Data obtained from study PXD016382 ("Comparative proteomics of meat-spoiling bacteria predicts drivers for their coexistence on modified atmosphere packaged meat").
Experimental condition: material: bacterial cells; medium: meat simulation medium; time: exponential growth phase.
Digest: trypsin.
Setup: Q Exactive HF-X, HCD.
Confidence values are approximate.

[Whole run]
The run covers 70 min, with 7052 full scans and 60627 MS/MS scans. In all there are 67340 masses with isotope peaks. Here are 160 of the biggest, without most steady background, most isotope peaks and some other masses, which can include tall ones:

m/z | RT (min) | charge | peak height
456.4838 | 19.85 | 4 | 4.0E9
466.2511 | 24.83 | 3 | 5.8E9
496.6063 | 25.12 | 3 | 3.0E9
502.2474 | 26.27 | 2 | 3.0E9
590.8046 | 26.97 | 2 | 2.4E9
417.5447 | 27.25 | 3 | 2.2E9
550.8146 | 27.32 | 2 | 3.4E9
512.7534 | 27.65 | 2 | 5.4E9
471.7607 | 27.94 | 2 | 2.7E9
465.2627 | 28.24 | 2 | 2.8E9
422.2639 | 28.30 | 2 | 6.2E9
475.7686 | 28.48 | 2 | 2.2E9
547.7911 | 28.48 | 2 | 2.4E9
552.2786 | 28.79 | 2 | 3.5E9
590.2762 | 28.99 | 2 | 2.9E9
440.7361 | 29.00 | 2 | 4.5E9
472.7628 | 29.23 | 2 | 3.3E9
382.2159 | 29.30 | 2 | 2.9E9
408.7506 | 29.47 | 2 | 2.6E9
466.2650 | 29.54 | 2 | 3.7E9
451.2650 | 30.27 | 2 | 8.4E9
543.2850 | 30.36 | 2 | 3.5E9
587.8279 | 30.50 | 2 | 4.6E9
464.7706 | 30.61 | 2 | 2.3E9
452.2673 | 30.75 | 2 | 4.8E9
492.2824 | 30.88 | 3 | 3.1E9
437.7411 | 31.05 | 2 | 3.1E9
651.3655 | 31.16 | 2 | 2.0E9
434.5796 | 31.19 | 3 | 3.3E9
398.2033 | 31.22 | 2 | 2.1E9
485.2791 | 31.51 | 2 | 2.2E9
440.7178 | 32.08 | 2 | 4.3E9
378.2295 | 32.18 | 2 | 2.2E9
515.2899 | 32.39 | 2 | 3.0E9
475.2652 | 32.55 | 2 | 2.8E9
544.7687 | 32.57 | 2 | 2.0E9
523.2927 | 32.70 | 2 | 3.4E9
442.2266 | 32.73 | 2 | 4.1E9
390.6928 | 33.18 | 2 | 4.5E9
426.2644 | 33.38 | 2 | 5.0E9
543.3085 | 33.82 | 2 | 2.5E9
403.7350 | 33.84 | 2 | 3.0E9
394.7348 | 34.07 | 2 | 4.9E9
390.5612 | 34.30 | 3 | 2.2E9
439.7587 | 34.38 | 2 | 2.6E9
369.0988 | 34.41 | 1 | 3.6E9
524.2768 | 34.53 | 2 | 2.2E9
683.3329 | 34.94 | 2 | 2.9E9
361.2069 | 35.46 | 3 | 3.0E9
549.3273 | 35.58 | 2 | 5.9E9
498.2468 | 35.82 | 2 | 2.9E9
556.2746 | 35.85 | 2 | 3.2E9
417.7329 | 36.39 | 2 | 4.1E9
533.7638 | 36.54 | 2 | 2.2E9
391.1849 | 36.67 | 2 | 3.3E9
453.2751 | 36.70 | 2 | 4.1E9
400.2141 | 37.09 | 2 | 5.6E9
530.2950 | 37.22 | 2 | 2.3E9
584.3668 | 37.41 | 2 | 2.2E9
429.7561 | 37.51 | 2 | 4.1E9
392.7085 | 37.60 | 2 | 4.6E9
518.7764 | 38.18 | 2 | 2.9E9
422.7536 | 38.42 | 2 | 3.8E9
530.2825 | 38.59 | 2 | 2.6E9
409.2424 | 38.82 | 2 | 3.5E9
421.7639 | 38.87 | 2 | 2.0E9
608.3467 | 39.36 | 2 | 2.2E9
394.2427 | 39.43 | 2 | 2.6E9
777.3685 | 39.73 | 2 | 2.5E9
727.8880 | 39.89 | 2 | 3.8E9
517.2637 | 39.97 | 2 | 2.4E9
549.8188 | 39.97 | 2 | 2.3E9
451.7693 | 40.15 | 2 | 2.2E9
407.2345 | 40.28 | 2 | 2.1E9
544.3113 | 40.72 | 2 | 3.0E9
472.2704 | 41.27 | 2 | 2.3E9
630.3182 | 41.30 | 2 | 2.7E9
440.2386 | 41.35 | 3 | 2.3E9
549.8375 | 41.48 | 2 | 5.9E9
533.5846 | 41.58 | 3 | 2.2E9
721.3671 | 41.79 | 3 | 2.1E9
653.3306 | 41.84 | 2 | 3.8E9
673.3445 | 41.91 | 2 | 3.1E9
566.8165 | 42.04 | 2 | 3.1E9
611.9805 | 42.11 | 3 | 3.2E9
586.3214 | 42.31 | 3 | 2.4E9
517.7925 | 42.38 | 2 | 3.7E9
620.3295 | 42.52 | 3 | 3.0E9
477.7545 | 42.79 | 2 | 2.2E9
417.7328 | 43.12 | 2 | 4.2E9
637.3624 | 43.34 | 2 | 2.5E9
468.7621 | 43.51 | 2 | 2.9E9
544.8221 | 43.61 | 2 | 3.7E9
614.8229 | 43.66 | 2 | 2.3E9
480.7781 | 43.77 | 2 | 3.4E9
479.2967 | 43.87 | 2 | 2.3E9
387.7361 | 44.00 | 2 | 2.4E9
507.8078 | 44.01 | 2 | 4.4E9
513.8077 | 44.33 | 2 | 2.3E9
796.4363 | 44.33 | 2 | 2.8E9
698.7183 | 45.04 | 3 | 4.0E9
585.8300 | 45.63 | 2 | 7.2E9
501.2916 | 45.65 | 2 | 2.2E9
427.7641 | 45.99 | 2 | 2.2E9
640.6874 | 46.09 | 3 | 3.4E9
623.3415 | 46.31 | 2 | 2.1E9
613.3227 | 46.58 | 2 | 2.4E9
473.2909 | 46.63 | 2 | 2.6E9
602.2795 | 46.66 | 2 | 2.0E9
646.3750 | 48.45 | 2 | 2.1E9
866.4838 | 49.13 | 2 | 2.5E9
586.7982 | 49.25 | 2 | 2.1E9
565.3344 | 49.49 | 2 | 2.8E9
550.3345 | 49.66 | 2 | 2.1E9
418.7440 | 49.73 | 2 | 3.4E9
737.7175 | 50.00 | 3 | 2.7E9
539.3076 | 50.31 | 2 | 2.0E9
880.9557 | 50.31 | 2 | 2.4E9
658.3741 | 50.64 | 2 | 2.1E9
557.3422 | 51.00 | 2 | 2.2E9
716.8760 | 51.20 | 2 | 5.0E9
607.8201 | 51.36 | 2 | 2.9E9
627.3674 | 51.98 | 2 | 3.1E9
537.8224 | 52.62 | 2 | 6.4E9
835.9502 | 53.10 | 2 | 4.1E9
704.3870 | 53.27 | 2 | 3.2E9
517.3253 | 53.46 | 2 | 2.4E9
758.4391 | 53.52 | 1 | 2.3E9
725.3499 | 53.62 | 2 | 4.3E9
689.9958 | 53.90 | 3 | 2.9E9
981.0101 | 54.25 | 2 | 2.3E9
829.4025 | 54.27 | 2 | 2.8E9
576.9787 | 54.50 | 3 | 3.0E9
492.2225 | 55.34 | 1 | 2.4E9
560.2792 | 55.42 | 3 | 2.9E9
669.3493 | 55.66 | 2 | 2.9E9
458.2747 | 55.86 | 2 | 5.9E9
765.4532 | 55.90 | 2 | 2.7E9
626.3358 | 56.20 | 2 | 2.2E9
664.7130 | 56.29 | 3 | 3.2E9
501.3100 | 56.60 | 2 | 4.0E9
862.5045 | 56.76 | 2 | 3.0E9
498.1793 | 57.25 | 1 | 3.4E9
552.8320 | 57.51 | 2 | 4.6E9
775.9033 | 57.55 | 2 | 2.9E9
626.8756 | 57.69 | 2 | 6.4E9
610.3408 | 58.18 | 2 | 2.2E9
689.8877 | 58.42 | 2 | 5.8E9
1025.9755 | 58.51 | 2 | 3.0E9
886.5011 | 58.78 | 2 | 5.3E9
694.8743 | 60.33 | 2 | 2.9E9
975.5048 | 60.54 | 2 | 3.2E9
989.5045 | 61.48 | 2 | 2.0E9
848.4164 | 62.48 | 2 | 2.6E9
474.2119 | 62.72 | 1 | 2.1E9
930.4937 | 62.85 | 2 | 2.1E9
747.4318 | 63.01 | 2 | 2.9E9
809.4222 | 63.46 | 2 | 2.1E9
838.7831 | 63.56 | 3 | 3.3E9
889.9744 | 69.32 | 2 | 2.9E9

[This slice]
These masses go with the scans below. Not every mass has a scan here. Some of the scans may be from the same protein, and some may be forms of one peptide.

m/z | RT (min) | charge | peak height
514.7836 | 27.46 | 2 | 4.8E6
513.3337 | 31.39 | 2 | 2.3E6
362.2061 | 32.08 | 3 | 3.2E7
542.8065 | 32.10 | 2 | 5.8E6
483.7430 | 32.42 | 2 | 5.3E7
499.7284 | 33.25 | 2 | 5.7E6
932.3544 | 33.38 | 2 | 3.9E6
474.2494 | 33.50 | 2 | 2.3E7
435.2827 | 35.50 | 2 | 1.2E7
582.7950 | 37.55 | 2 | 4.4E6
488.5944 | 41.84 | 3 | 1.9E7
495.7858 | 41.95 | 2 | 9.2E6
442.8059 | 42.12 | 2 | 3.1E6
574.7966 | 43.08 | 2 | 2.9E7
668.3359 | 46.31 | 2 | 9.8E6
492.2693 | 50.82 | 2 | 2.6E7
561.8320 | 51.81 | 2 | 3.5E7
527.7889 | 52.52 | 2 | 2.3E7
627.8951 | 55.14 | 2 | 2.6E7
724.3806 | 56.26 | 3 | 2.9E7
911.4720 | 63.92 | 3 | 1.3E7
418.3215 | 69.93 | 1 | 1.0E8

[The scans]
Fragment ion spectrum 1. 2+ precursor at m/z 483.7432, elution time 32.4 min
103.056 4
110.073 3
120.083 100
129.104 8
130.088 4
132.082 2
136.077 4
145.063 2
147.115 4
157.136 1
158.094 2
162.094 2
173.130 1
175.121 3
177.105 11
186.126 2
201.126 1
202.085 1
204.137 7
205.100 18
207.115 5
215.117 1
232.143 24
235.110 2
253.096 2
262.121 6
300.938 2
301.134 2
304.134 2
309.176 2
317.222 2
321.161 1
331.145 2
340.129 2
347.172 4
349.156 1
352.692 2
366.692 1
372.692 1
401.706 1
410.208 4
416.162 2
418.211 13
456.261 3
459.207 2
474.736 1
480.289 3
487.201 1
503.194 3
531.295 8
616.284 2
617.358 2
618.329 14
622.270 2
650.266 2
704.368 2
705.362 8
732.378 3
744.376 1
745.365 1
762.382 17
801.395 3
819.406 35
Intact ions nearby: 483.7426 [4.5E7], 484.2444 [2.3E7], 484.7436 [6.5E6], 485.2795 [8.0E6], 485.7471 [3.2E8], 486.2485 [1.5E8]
Peptide: FGGSSLADGR
P(correct): 0.99
Other contenders: n/a
Source protein: Aspartokinase (KII88_07855, A0AB35G1L3)
Annotation: 120.083: F immonium, 819.406: y9, 232.143: y2, 205.100: b2, 762.382: y8, 618.329: y6, 418.211: y4, 177.105: a2, 705.362: y7, 531.295: y5, 262.121: b3, 410.208: y9^2, 347.172: y3, 801.395: y9-H2O, 175.121: y1, 331.145: b4-H2O, 145.063: internal GS, 158.094: y1-NH3, 474.736: prec-H2O^2, 372.692: y8-H2O^2, 321.161: a4, 349.156: b4, 202.085: internal GGS, 744.376: y8-H2O, 201.126: internal SL, 173.130: internal SL-CO, 215.117: y2-NH3

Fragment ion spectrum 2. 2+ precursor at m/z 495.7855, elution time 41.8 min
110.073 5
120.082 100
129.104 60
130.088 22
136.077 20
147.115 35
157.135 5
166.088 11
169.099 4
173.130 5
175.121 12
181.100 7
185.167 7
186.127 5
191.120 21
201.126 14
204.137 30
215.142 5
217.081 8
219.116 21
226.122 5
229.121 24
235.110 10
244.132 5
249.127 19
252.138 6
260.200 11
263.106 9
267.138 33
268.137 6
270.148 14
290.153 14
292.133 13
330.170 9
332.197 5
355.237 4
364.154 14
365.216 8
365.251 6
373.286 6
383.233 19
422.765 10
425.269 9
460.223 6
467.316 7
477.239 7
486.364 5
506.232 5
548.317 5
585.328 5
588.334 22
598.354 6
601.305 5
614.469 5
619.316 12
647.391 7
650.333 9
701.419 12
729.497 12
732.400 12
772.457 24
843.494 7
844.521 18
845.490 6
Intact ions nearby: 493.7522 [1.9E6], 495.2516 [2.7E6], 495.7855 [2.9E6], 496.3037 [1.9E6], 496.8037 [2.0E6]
Peptide: FAALYLHR
P(correct): 0.99
Other contenders: n/a
Source protein: Aspartokinase (KII88_07855, A0AB35G1L3)
Annotation: 120.082: F immonium, 772.457: y6, 588.334: y4, 191.120: a2, 219.116: b2, 136.077: Y immonium, 290.153: b3, 701.419: y5, 175.121: y1, 425.269: y3, 843.494: y7, 110.073: H immonium

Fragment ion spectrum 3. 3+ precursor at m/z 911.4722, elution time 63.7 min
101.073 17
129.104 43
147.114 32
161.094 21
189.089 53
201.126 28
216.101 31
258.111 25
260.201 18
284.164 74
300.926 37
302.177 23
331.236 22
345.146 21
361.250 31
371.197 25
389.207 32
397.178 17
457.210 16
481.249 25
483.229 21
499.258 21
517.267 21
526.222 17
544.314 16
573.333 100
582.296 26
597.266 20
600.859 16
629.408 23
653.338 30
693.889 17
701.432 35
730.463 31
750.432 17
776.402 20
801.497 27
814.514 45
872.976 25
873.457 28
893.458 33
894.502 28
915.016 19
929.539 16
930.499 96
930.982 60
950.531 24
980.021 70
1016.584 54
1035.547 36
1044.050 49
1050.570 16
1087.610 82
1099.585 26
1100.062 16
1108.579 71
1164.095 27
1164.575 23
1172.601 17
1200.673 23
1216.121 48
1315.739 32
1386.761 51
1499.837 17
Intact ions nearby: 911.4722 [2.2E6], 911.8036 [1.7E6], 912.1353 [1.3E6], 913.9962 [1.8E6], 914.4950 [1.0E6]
Peptide: TSLSQEQVDNMLADIASDIKPDTLK
P(correct): 0.99
Other contenders: n/a
Source protein: Aspartokinase (KII88_07855, A0AB35G1L3)
Annotation: 573.333: y5, 930.499: y17^2, 1087.610: y10, 284.164: b3-H2O, 1108.579: y20^2, 980.021: y18^2, 1016.584: y9, 189.089: b2, 1386.761: y13, 1044.050: y19^2, 1216.121: y22^2, 814.514: y7, 129.104: y1-H2O, 1035.547: y19-NH3^2, 701.432: y6, 1315.739: y12, 147.114: y1, 389.207: b4, 361.250: y3, 216.101: internal SQ, 873.457: b8, 201.126: internal SL, 1164.095: y21-NH3^2, 1099.585: y20-H2O^2, 371.197: b4-H2O, 872.976: y16^2, 258.111: internal QE, 302.177: b3, 517.267: b5, 161.094: a2, 345.146: internal SQE, 499.258: b5-H2O, 260.201: y2, 1499.837: y14, 101.073: Q immonium, 1172.601: y21^2, 750.432: y14^2, 693.889: y13^2, 457.210: internal QVDN, 544.314: y10^2, 1100.062: y20-NH3^2, 929.539: y8, 600.859: y11^2

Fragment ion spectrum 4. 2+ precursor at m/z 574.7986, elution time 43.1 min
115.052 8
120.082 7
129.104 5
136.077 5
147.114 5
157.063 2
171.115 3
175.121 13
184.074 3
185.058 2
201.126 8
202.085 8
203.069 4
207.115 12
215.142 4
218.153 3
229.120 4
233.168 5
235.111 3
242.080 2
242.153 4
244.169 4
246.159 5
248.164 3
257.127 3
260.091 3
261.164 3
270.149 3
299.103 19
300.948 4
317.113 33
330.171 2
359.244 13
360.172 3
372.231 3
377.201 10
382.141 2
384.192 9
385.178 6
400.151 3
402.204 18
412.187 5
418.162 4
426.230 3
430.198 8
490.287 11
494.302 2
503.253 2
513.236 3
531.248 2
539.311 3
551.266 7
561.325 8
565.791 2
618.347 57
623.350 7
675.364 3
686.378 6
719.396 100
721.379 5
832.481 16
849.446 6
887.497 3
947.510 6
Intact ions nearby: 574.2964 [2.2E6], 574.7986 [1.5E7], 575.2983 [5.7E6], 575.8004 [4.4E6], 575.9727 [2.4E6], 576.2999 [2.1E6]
Peptide: GGSDITGAIMAR
P(correct): 0.99
Other contenders: n/a
Source protein: Aspartokinase (KII88_07855, A0AB35G1L3)
Annotation: 719.396: y7, 618.347: y6, 317.113: b4, 299.103: b4-H2O, 402.204: a5, 832.481: y8, 175.121: y1, 490.287: y4, 377.201: y3, 561.325: y5, 430.198: b5, 201.126: internal DI-CO, 202.085: b3, 115.052: b2, 947.510: y9, 246.159: y2, 412.187: b5-H2O, 203.069: internal SD, 242.153: internal GAI, 215.142: internal IT, 229.120: internal DI, 360.172: y3-NH3, 184.074: b3-H2O, 513.236: b6-H2O, 260.091: internal GSD, 185.058: internal SD-H2O, 565.791: prec-H2O^2, 242.080: internal GSD-H2O, 330.171: internal DIT, 531.248: b6, 503.253: a6

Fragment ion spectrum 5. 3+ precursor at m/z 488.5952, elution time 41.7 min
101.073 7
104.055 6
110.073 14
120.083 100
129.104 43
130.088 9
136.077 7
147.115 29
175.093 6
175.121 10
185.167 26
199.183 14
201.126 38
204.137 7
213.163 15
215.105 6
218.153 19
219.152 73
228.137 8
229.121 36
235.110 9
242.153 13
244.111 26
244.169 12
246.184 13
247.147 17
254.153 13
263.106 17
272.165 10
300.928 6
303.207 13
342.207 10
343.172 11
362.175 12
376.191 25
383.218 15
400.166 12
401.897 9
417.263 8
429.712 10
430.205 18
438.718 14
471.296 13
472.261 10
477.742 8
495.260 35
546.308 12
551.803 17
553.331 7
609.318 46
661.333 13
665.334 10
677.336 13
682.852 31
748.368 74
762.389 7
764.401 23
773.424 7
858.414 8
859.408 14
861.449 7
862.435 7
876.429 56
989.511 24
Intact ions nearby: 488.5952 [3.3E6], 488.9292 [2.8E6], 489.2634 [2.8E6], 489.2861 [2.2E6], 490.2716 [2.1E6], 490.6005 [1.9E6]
Peptide: VFDIIQSDENRK
P(correct): 0.99
Other contenders: n/a
Source protein: Aspartokinase (KII88_07855, A0AB35G1L3)
Annotation: 120.083: F immonium, 748.368: y6, 219.152: a2, 876.429: y7, 609.318: y10^2, 129.104: y1-H2O, 201.126: internal DI-CO, 229.121: internal DI, 495.260: y8^2, 682.852: y11^2, 147.115: y1, 376.191: internal FDI, 989.511: y8, 430.205: y7-NH3^2, 247.147: b2, 551.803: y9^2, 263.106: internal FD, 859.408: y7-NH3, 438.718: y7^2, 661.333: y5, 242.153: internal IQ, 546.308: y4, 362.175: b3, 429.712: y7-H2O^2, 342.207: internal DII, 130.088: y1-NH3, 235.110: internal FD-CO, 858.414: y7-H2O, 417.263: y3, 101.073: Q immonium

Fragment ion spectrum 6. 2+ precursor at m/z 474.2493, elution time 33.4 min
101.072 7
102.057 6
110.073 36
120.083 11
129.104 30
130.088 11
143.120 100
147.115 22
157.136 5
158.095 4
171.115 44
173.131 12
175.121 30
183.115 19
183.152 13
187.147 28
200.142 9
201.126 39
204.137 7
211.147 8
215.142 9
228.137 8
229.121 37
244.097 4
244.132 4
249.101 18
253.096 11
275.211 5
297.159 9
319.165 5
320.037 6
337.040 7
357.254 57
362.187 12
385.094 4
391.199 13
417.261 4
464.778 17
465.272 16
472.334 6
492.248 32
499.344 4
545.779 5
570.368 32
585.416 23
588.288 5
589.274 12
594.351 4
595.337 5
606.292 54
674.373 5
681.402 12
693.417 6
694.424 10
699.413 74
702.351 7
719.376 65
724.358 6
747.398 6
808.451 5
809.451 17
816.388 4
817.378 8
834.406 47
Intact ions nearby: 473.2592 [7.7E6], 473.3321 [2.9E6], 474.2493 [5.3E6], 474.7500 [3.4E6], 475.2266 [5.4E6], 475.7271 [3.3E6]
Peptide: LDLNTSER
P(correct): 0.98
Other contenders: n/a
Source protein: Aspartokinase (KII88_07855, A0AB35G1L3)
Annotation: 719.376: y6, 606.292: y5, 834.406: y7, 201.126: a2, 229.121: b2, 492.248: y4, 175.121: y1, 391.199: y3, 817.378: y7-NH3, 702.351: y6-NH3, 102.057: E immonium, 816.388: y7-H2O, 158.095: y1-NH3

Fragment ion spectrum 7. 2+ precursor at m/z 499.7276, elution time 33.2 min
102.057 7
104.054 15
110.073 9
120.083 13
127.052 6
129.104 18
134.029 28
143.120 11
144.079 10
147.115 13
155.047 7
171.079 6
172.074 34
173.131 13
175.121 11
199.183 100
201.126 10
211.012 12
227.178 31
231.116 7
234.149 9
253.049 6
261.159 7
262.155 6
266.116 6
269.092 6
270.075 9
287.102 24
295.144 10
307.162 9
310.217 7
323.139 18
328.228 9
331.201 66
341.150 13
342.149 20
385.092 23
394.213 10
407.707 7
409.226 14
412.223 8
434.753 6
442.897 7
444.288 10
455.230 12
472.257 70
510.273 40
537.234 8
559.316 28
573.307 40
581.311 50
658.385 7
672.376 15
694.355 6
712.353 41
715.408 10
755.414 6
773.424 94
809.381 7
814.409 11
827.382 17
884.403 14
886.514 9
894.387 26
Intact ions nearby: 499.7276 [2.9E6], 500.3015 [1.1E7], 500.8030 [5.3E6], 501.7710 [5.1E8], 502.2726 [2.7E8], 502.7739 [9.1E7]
Peptide: NGDMATFSR
P(correct): 0.99
Other contenders: n/a
Source protein: Aspartokinase (KII88_07855, A0AB35G1L3)
Annotation: 581.311: y5, 712.353: y6, 510.273: y4, 172.074: b2, 287.102: b3, 827.382: y7, 104.054: M immonium, 409.226: y3, 884.403: y8, 120.083: F immonium, 175.121: y1, 144.079: a2, 270.075: b3-NH3, 155.047: b2-NH3, 269.092: b3-H2O, 262.155: y2
Likely interfering peptide: IITVTPNNK/2 at m/z 500.30, with 147.115: y1, 227.178: b2, 261.159: y2, 328.228: b3, 472.257: y4, 573.307: y5, 672.376: y6, 773.424: y7, 886.514: y8

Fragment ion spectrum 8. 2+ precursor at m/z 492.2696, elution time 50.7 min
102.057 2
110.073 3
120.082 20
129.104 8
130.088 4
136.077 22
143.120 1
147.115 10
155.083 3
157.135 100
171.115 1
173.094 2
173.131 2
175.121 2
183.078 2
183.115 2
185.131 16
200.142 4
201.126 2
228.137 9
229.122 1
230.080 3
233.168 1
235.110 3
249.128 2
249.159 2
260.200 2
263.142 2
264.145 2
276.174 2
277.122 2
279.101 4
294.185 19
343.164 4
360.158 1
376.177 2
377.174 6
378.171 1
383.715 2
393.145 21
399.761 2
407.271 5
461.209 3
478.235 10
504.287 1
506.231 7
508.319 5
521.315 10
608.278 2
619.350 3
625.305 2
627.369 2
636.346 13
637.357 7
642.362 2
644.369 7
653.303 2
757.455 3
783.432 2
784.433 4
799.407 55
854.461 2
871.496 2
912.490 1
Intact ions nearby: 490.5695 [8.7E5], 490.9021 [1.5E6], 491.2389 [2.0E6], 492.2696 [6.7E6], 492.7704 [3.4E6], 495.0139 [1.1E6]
Peptide: AIYDNIFK
P(correct): 0.99
Other contenders: n/a
Source protein: Aspartokinase (KII88_07855, A0AB35G1L3)
Annotation: 157.135: a2, 799.407: y6, 136.077: Y immonium, 393.145: internal YDN, 120.082: F immonium, 294.185: y2, 185.131: b2, 636.346: y5, 147.115: y1, 521.315: y4, 228.137: internal NI, 129.104: y1-H2O, 506.231: internal IYDN, 407.271: y3, 130.088: y1-NH3, 200.142: internal NI-CO, 279.101: internal YD, 343.164: internal DNI, 230.080: internal DN, 276.174: y2-H2O, 912.490: y7, 504.287: y4-NH3

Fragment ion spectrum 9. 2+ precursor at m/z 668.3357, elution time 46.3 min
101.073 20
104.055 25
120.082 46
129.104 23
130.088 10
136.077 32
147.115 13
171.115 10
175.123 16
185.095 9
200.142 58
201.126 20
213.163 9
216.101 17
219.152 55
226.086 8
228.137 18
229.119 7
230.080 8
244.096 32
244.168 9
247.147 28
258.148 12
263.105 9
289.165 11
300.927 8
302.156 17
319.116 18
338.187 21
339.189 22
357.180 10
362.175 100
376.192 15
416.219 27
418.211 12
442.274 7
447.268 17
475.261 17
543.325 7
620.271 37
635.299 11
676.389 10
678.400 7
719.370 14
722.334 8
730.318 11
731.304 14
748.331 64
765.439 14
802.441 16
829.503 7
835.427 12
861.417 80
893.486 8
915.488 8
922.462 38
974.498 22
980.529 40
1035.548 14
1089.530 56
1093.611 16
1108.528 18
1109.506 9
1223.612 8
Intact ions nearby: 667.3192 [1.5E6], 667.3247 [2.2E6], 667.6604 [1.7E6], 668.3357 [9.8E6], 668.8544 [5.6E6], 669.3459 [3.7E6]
Relative to scan 5, this peptide measures about 128.11 Da lighter. Recurring here: scan 5's b2 and b3. Shifted by that mass: that scan's y4 to 418.211 (y3 here), y6 to 620.271 (y5 here), y7 to 748.331 (y6 here), y8 to 861.417 (y7 here).
Peptide: VFDIIQSDENR
P(correct): 0.90
Other contenders: n/a
Source protein: Aspartokinase (KII88_07855, A0AB35G1L3)
Annotation: 362.175: b3, 861.417: y7, 748.331: y6, 1089.530: y9, 219.152: a2, 120.082: F immonium, 620.271: y5, 244.096: internal EN, 247.147: b2, 974.498: y8, 101.073: Q immonium, 201.126: internal DI-CO, 475.261: b4, 216.101: internal QS, 447.268: a4, 175.123: y1, 376.192: internal FDI, 731.304: y6-NH3, 418.211: y3, 289.165: y2, 730.318: y6-H2O, 263.105: internal FD, 226.086: internal EN-H2O, 229.119: internal DI
Likely interfering peptide: LGMLSYETPTPK/2 at m/z 668.85, with 147.115: y1, 171.115: b2, 244.168: y2, 302.156: b3, 442.274: y4, 835.427: y7, 922.462: y8, 1035.548: y9, 1223.612: y11

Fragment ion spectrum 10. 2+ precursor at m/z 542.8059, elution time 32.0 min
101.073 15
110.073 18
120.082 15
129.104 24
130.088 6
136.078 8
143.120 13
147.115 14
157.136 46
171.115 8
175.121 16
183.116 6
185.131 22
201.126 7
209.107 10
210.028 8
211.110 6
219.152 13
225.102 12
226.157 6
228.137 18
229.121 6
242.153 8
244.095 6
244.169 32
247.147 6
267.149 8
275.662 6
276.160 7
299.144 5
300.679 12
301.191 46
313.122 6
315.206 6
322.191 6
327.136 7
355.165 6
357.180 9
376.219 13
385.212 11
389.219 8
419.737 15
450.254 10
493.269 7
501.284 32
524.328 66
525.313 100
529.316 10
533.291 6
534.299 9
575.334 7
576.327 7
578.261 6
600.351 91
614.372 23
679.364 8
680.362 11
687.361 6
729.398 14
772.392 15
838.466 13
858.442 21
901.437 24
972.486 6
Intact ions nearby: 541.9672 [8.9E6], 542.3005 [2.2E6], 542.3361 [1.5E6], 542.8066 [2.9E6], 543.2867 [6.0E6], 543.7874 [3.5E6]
Peptide: VFSHLGTPAR
P(correct): 0.99
Other contenders: n/a
Source protein: Aspartokinase (KII88_07855, A0AB35G1L3)
Annotation: 501.284: y5, 614.372: y6, 110.073: H immonium, 175.121: y1, 120.082: F immonium, 419.737: y8^2, 376.219: y7^2, 219.152: a2, 838.466: y8, 534.299: prec-NH3^2, 493.269: y9^2, 247.147: b2
Likely interfering peptide: HALQTQLQQSVNQK/3 at m/z 541.63, with 147.115: y1, 209.107: b2, 322.191: b3, 389.219: y3, 450.254: b4, 679.364: b6

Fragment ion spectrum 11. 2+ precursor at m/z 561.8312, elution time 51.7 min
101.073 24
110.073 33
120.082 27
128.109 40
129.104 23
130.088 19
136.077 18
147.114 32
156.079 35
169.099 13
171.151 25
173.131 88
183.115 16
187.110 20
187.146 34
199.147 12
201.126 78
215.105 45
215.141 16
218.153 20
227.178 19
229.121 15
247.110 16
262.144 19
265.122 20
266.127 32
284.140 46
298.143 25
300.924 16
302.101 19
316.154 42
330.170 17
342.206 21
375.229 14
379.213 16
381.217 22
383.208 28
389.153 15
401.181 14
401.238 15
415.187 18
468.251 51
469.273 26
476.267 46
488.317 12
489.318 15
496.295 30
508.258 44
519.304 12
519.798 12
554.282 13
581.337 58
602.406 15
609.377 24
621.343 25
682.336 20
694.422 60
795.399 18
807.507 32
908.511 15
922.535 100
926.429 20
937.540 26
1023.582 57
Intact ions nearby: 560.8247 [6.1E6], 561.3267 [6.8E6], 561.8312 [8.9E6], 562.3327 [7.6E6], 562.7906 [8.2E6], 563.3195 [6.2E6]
Peptide: VTDLLLSYAK
P(correct): 0.99
Other contenders: n/a
Source protein: Aspartokinase (KII88_07855, A0AB35G1L3)
Annotation: 922.535: y8, 173.131: a2, 201.126: b2, 694.422: y6, 581.337: y5, 1023.582: y9, 468.251: y4, 316.154: b3, 147.114: y1, 807.507: y7, 298.143: b3-H2O, 129.104: y1-H2O, 381.217: y3, 342.206: internal DLL, 218.153: y2, 130.088: y1-NH3, 136.077: Y immonium, 330.170: internal TDL, 183.115: b2-H2O

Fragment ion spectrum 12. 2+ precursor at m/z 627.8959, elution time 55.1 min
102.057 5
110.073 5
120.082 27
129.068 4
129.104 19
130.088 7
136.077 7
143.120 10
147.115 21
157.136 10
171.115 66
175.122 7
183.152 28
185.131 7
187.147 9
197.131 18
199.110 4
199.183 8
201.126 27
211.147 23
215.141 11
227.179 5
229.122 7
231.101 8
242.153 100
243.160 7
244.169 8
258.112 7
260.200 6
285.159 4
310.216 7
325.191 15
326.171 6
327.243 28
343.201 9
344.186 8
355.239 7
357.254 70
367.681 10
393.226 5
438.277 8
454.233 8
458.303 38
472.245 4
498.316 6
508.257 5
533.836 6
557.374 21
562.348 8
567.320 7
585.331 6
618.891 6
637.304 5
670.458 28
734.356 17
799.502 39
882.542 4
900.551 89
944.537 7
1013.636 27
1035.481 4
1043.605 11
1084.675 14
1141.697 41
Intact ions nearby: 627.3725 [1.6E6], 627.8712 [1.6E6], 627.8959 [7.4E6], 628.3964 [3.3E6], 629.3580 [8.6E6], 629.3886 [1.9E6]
Peptide: IGALTEIVTPLK
P(correct): 0.99
Other contenders: n/a
Source protein: Aspartokinase (KII88_07855, A0AB35G1L3)
Annotation: 242.153: b3, 900.551: y8, 357.254: y3, 171.115: b2, 1141.697: y11, 799.502: y7, 458.303: y4, 327.243: a4, 670.458: y6, 183.152: internal PL-CO, 201.126: internal VT, 1013.636: y9, 211.147: internal PL, 557.374: y5, 147.115: y1, 129.104: y1-H2O, 197.131: internal LT-H2O, 1084.675: y10, 215.141: internal LT, 157.136: internal AL-CO, 143.120: a2, 343.201: internal GALT, 187.147: internal LT-CO, 562.348: y11-H2O^2, 344.186: internal LTE, 438.277: b5-H2O, 231.101: internal TE, 567.320: b6-H2O, 185.131: internal AL, 130.088: y1-NH3, 355.239: b4, 618.891: prec-H2O^2, 498.316: y9-H2O^2, 585.331: b6, 260.200: y2, 533.836: y10-H2O^2, 102.057: E immonium, 129.068: internal GA, 199.110: internal TP, 882.542: y8-H2O
Likely interfering peptide: DILDGKYDDLPEDAFR/3 at m/z 627.97, with 175.122: y1, 229.122: b2, 508.257: y4, 637.304: y5, 734.356: y6, 1035.481: b9

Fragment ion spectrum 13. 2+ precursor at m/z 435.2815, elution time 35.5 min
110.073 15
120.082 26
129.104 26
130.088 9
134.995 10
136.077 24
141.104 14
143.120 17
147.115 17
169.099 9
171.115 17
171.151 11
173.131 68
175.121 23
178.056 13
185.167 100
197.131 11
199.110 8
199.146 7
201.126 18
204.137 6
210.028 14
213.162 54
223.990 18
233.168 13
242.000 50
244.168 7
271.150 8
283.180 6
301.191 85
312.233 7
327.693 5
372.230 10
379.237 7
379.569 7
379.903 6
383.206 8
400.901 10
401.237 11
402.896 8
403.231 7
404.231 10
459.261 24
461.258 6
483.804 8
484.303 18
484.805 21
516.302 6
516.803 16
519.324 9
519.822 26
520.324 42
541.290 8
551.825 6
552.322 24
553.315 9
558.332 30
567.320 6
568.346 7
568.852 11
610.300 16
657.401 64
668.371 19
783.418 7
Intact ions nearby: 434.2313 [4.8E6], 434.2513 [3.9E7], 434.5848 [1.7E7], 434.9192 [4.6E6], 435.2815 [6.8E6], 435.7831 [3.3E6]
Peptide: VIVVSAPGK
P(correct): 0.99
Other contenders: n/a
Source protein: Aspartokinase (KII88_07855, A0AB35G1L3)
Annotation: 185.167: a2, 301.191: y3, 657.401: y7, 213.162: b2, 558.332: y6, 129.104: y1-H2O, 459.261: y5, 147.115: y1, 372.230: y4, 130.088: y1-NH3, 312.233: b3, 283.180: y3-H2O, 204.137: y2

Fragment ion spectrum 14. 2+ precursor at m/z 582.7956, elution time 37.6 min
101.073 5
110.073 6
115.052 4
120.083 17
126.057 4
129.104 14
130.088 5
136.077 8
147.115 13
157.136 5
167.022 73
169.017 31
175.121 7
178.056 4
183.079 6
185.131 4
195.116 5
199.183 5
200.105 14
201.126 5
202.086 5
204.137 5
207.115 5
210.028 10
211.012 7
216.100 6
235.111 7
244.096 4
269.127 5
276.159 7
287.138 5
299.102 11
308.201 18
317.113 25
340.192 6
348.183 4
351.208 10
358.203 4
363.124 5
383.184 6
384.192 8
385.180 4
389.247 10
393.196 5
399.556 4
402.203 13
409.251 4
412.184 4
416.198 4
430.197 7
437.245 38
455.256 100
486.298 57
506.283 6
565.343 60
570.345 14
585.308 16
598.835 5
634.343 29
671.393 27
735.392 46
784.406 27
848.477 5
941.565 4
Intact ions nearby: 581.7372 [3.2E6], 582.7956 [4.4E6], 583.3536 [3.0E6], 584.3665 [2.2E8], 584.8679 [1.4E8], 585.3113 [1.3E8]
Against scan 4, the neutral mass is about 15.99 Da heavier. Recurring here: that scan's b2, b3, b4, b5 and y1. Moved by the same mass: that scan's y3 to 393.196, y4 to 506.283, y6 to 634.343, y7 to 735.392, y8 to 848.477.
Peptide: GGSDITGAIM(ox)AR
P(correct): 0.99
Other contenders: n/a
Source protein: Aspartokinase (KII88_07855, A0AB35G1L3)
Annotation: 735.392: y7, 634.343: y6, 671.393: y7-CH4SO, 317.113: b4, 570.345: y6-CH4SO, 402.203: a5, 299.102: b4-H2O, 430.197: b5, 175.121: y1, 506.283: y4, 848.477: y8, 393.196: y3, 202.086: b3, 115.052: b2, 412.184: b5-H2O

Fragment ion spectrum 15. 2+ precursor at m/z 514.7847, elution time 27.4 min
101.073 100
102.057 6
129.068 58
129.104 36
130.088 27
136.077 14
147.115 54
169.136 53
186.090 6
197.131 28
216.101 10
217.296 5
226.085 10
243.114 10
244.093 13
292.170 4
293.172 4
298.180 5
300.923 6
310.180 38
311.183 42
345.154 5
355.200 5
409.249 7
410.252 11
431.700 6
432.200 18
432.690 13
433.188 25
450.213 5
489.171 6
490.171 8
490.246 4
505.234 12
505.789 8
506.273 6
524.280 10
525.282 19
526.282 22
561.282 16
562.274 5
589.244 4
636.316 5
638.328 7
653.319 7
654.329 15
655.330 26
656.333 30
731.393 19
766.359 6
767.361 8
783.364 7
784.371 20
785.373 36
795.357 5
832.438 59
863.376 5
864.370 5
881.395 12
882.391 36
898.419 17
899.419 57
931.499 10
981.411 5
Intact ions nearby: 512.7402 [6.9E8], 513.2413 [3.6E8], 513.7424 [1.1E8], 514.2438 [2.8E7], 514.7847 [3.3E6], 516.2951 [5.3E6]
Peptide: PVTGIANSNR
P(correct): 0.99
Other contenders: n/a
Source protein: Aspartokinase (KII88_07855, A0AB35G1L3)
Annotation: 832.438: y8, 169.136: a2, 197.131: b2, 731.393: y7, 561.282: y5, 931.499: y9, 506.273: prec-NH3^2, 298.180: b3, 355.200: b4, 490.246: y4

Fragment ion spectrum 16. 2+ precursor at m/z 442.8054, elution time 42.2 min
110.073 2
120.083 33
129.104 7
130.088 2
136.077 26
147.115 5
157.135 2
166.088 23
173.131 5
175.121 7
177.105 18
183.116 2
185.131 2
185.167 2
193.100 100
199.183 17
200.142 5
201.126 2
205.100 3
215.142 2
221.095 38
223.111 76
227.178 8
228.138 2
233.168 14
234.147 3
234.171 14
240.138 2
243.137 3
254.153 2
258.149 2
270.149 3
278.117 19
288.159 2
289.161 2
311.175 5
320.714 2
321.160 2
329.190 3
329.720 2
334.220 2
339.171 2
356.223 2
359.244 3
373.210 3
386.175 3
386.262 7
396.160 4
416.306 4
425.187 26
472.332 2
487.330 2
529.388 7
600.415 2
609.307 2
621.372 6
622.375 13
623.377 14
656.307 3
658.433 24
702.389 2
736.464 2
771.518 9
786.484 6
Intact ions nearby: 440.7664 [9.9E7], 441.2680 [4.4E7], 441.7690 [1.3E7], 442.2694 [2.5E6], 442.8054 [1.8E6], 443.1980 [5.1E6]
Peptide: ILELLKR
P(correct): 0.35
Other contenders: ILEILKR (confidence 0.35); LLELIKR (confidence 0.20)
Source protein: Aspartokinase (KII88_07855, A0AB35G1L3)
Annotation for the first candidate: 658.433: y5, 199.183: a2, 771.518: y6, 227.178: b2, 529.388: y4, 175.121: y1, 386.262: y6^2, 416.306: y3, 356.223: b3, 329.720: y5^2, 320.714: y5-H2O^2

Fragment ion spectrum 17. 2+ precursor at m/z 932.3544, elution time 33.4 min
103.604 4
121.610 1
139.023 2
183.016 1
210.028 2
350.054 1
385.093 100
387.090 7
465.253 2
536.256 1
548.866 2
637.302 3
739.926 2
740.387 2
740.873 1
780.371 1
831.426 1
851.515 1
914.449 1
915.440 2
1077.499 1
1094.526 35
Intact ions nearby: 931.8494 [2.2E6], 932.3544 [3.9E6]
Peptide: unidentified

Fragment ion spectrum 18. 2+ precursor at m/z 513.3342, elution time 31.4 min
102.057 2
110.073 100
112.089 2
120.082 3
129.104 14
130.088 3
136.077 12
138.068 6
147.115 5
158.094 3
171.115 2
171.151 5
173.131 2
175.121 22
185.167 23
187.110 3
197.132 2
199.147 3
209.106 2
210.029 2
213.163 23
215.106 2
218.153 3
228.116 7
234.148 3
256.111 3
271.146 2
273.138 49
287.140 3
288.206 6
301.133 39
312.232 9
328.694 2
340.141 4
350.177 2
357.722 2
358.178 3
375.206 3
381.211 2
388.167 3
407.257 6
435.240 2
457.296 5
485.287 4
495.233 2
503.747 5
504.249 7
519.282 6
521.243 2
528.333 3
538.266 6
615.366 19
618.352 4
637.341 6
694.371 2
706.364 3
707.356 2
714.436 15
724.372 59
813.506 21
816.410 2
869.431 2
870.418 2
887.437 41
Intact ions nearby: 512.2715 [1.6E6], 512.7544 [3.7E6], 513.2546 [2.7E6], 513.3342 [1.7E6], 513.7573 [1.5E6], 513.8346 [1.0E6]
Compared with scan 13, the neutral mass is about 156.11 Da heavier. Recurring here: scan 13's b2 and b3. Shifted by that mass: that scan's y3 to 457.296 (y4 here), y4 to 528.333 (y5 here), y5 to 615.366 (y6 here), y6 to 714.436 (y7 here), y7 to 813.506 (y8 here).
Peptide: VIVVSAPGKR
P(correct): 0.99
Other contenders: n/a
Source protein: Aspartokinase (KII88_07855, A0AB35G1L3)
Annotation: 213.163: b2, 185.167: a2, 175.121: y1, 813.506: y8, 615.366: y6, 714.436: y7, 312.232: b3, 407.257: y8^2, 457.296: y4, 158.094: y1-NH3, 528.333: y5, 357.722: y7^2, 112.089: R-NH3 immonium
Likely interfering peptide: HYSVYAER/2 at m/z 512.75, with 301.133: b2, 375.206: y3, 388.167: b3, 538.266: y4, 637.341: y5, 724.372: y6, 887.437: y7

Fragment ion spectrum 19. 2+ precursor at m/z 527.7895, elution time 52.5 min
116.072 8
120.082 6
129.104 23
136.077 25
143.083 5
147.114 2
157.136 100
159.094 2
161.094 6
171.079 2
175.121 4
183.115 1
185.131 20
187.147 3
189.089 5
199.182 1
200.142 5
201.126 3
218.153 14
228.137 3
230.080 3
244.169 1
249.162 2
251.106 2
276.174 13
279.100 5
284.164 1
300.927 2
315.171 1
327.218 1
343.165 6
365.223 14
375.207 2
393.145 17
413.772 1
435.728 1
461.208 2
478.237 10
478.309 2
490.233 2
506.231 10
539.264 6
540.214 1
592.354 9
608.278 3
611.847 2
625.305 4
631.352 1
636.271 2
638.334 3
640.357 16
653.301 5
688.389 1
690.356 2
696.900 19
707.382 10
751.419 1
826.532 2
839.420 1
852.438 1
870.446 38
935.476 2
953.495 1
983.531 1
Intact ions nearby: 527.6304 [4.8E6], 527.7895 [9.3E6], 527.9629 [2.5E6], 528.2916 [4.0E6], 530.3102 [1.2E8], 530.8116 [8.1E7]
Relative to scan 8, the neutral mass is about 71.04 Da heavier. Recurring here: scan 8's b2. Moved by the same mass: scan 8's y1 to 218.153 (y2 here), y2 to 365.223 (y3 here), y3 to 478.309 (y4 here), y4 to 592.354 (y5 here), y5 to 707.382 (y6 here).
Peptide: AIYDNIFKA
P(correct): 0.99
Other contenders: n/a
Source protein: Aspartokinase (KII88_07855, A0AB35G1L3)
Annotation: 157.136: a2, 870.446: y7, 136.077: Y immonium, 185.131: b2, 393.145: internal YDN, 218.153: y2, 365.223: y3, 276.174: internal FK, 707.382: y6, 506.231: internal IYDN, 592.354: y5, 343.165: internal DNI, 120.082: F immonium, 200.142: y2-H2O, 279.100: internal YD, 228.137: internal NI, 230.080: internal DN, 201.126: y2-NH3, 490.233: internal DNIF, 478.309: y4, 251.106: internal YD-CO, 375.207: internal NIF, 690.356: b6, 852.438: y7-H2O, 983.531: y8, 435.728: y7^2

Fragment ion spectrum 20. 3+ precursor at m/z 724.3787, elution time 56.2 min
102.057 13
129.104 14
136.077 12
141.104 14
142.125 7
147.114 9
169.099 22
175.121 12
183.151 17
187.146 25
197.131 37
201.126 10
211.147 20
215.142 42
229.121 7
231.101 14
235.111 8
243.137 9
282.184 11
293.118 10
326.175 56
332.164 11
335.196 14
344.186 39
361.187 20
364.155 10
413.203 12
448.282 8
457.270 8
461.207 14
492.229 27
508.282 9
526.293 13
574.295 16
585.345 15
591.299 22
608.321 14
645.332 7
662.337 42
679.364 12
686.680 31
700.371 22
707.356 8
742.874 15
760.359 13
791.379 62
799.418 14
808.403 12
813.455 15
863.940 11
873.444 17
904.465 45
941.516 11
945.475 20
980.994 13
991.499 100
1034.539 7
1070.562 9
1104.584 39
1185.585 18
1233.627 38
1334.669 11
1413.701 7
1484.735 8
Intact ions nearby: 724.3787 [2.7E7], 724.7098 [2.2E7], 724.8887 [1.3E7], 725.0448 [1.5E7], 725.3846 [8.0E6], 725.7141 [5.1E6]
Peptide: LPAYELADIDEQIDHLSTK
P(correct): 0.99
Other contenders: n/a
Source protein: Aspartokinase (KII88_07855, A0AB35G1L3)
Annotation: 686.680: y18^3, 700.371: y6, 945.475: y16^2, 211.147: b2, 1185.585: y10, 183.151: a2, 873.444: b8, 574.295: b5, 742.874: y13^2, 585.345: y5, 813.455: y7, 799.418: y14^2, 129.104: y1-H2O, 335.196: y3, 461.207: internal PAYE, 980.994: y17^2, 102.057: E immonium, 136.077: Y immonium, 282.184: b3, 332.164: internal PAY, 863.940: y15^2, 941.516: y8, 364.155: internal AYE, 1070.562: y9, 147.114: y1, 448.282: y4, 1484.735: y13, 707.356: y12^2, 645.332: internal PAYELA, 1413.701: y12

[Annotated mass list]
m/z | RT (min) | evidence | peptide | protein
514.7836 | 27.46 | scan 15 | PVTGIANSNR | Aspartokinase (A0AB35G1L3)
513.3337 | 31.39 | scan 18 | VIVVSAPGKR | Aspartokinase (A0AB35G1L3)
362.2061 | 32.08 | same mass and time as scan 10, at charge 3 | VFSHLGTPAR | Aspartokinase (A0AB35G1L3)
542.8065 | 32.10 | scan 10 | VFSHLGTPAR | Aspartokinase (A0AB35G1L3)
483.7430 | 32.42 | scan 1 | FGGSSLADGR | Aspartokinase (A0AB35G1L3)
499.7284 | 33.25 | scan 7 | NGDMATFSR | Aspartokinase (A0AB35G1L3)
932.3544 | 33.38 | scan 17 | unlabelled | -
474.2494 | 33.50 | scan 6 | LDLNTSER | Aspartokinase (A0AB35G1L3)
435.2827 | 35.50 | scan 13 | VIVVSAPGK | Aspartokinase (A0AB35G1L3)
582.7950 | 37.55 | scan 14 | GGSDITGAIM(ox)AR | Aspartokinase (A0AB35G1L3)
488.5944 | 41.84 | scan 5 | VFDIIQSDENRK | Aspartokinase (A0AB35G1L3)
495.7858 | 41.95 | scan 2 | FAALYLHR | Aspartokinase (A0AB35G1L3)
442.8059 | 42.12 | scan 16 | ILELLKR (I or L uncertain) | Aspartokinase (A0AB35G1L3)
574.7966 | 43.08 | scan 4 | GGSDITGAIMAR | Aspartokinase (A0AB35G1L3)
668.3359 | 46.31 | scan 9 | VFDIIQSDENR | Aspartokinase (A0AB35G1L3)
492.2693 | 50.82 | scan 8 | AIYDNIFK | Aspartokinase (A0AB35G1L3)
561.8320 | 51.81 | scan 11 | VTDLLLSYAK | Aspartokinase (A0AB35G1L3)
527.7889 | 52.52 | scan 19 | AIYDNIFKA | Aspartokinase (A0AB35G1L3)
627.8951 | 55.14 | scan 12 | IGALTEIVTPLK | Aspartokinase (A0AB35G1L3)
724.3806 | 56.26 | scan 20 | LPAYELADIDEQIDHLSTK | Aspartokinase (A0AB35G1L3)
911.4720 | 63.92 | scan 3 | TSLSQEQVDNMLADIASDIKPDTLK | Aspartokinase (A0AB35G1L3)
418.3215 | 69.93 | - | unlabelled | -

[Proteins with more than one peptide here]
- Scans 1, 2, 3, 4, 5, 6, 7, 8, 9, 10, 11, 12, 13, 14, 15, 16, 18, 19 and 20: 18 peptides of Aspartokinase (KII88_07855, A0AB35G1L3). These scans cover residues 6-15, 20-41, 48-57, 85-103, 130-139, 170-177, 189-209, 299-316, 329-335, 357-381, 400-411 and 444-452 of its 452 residues.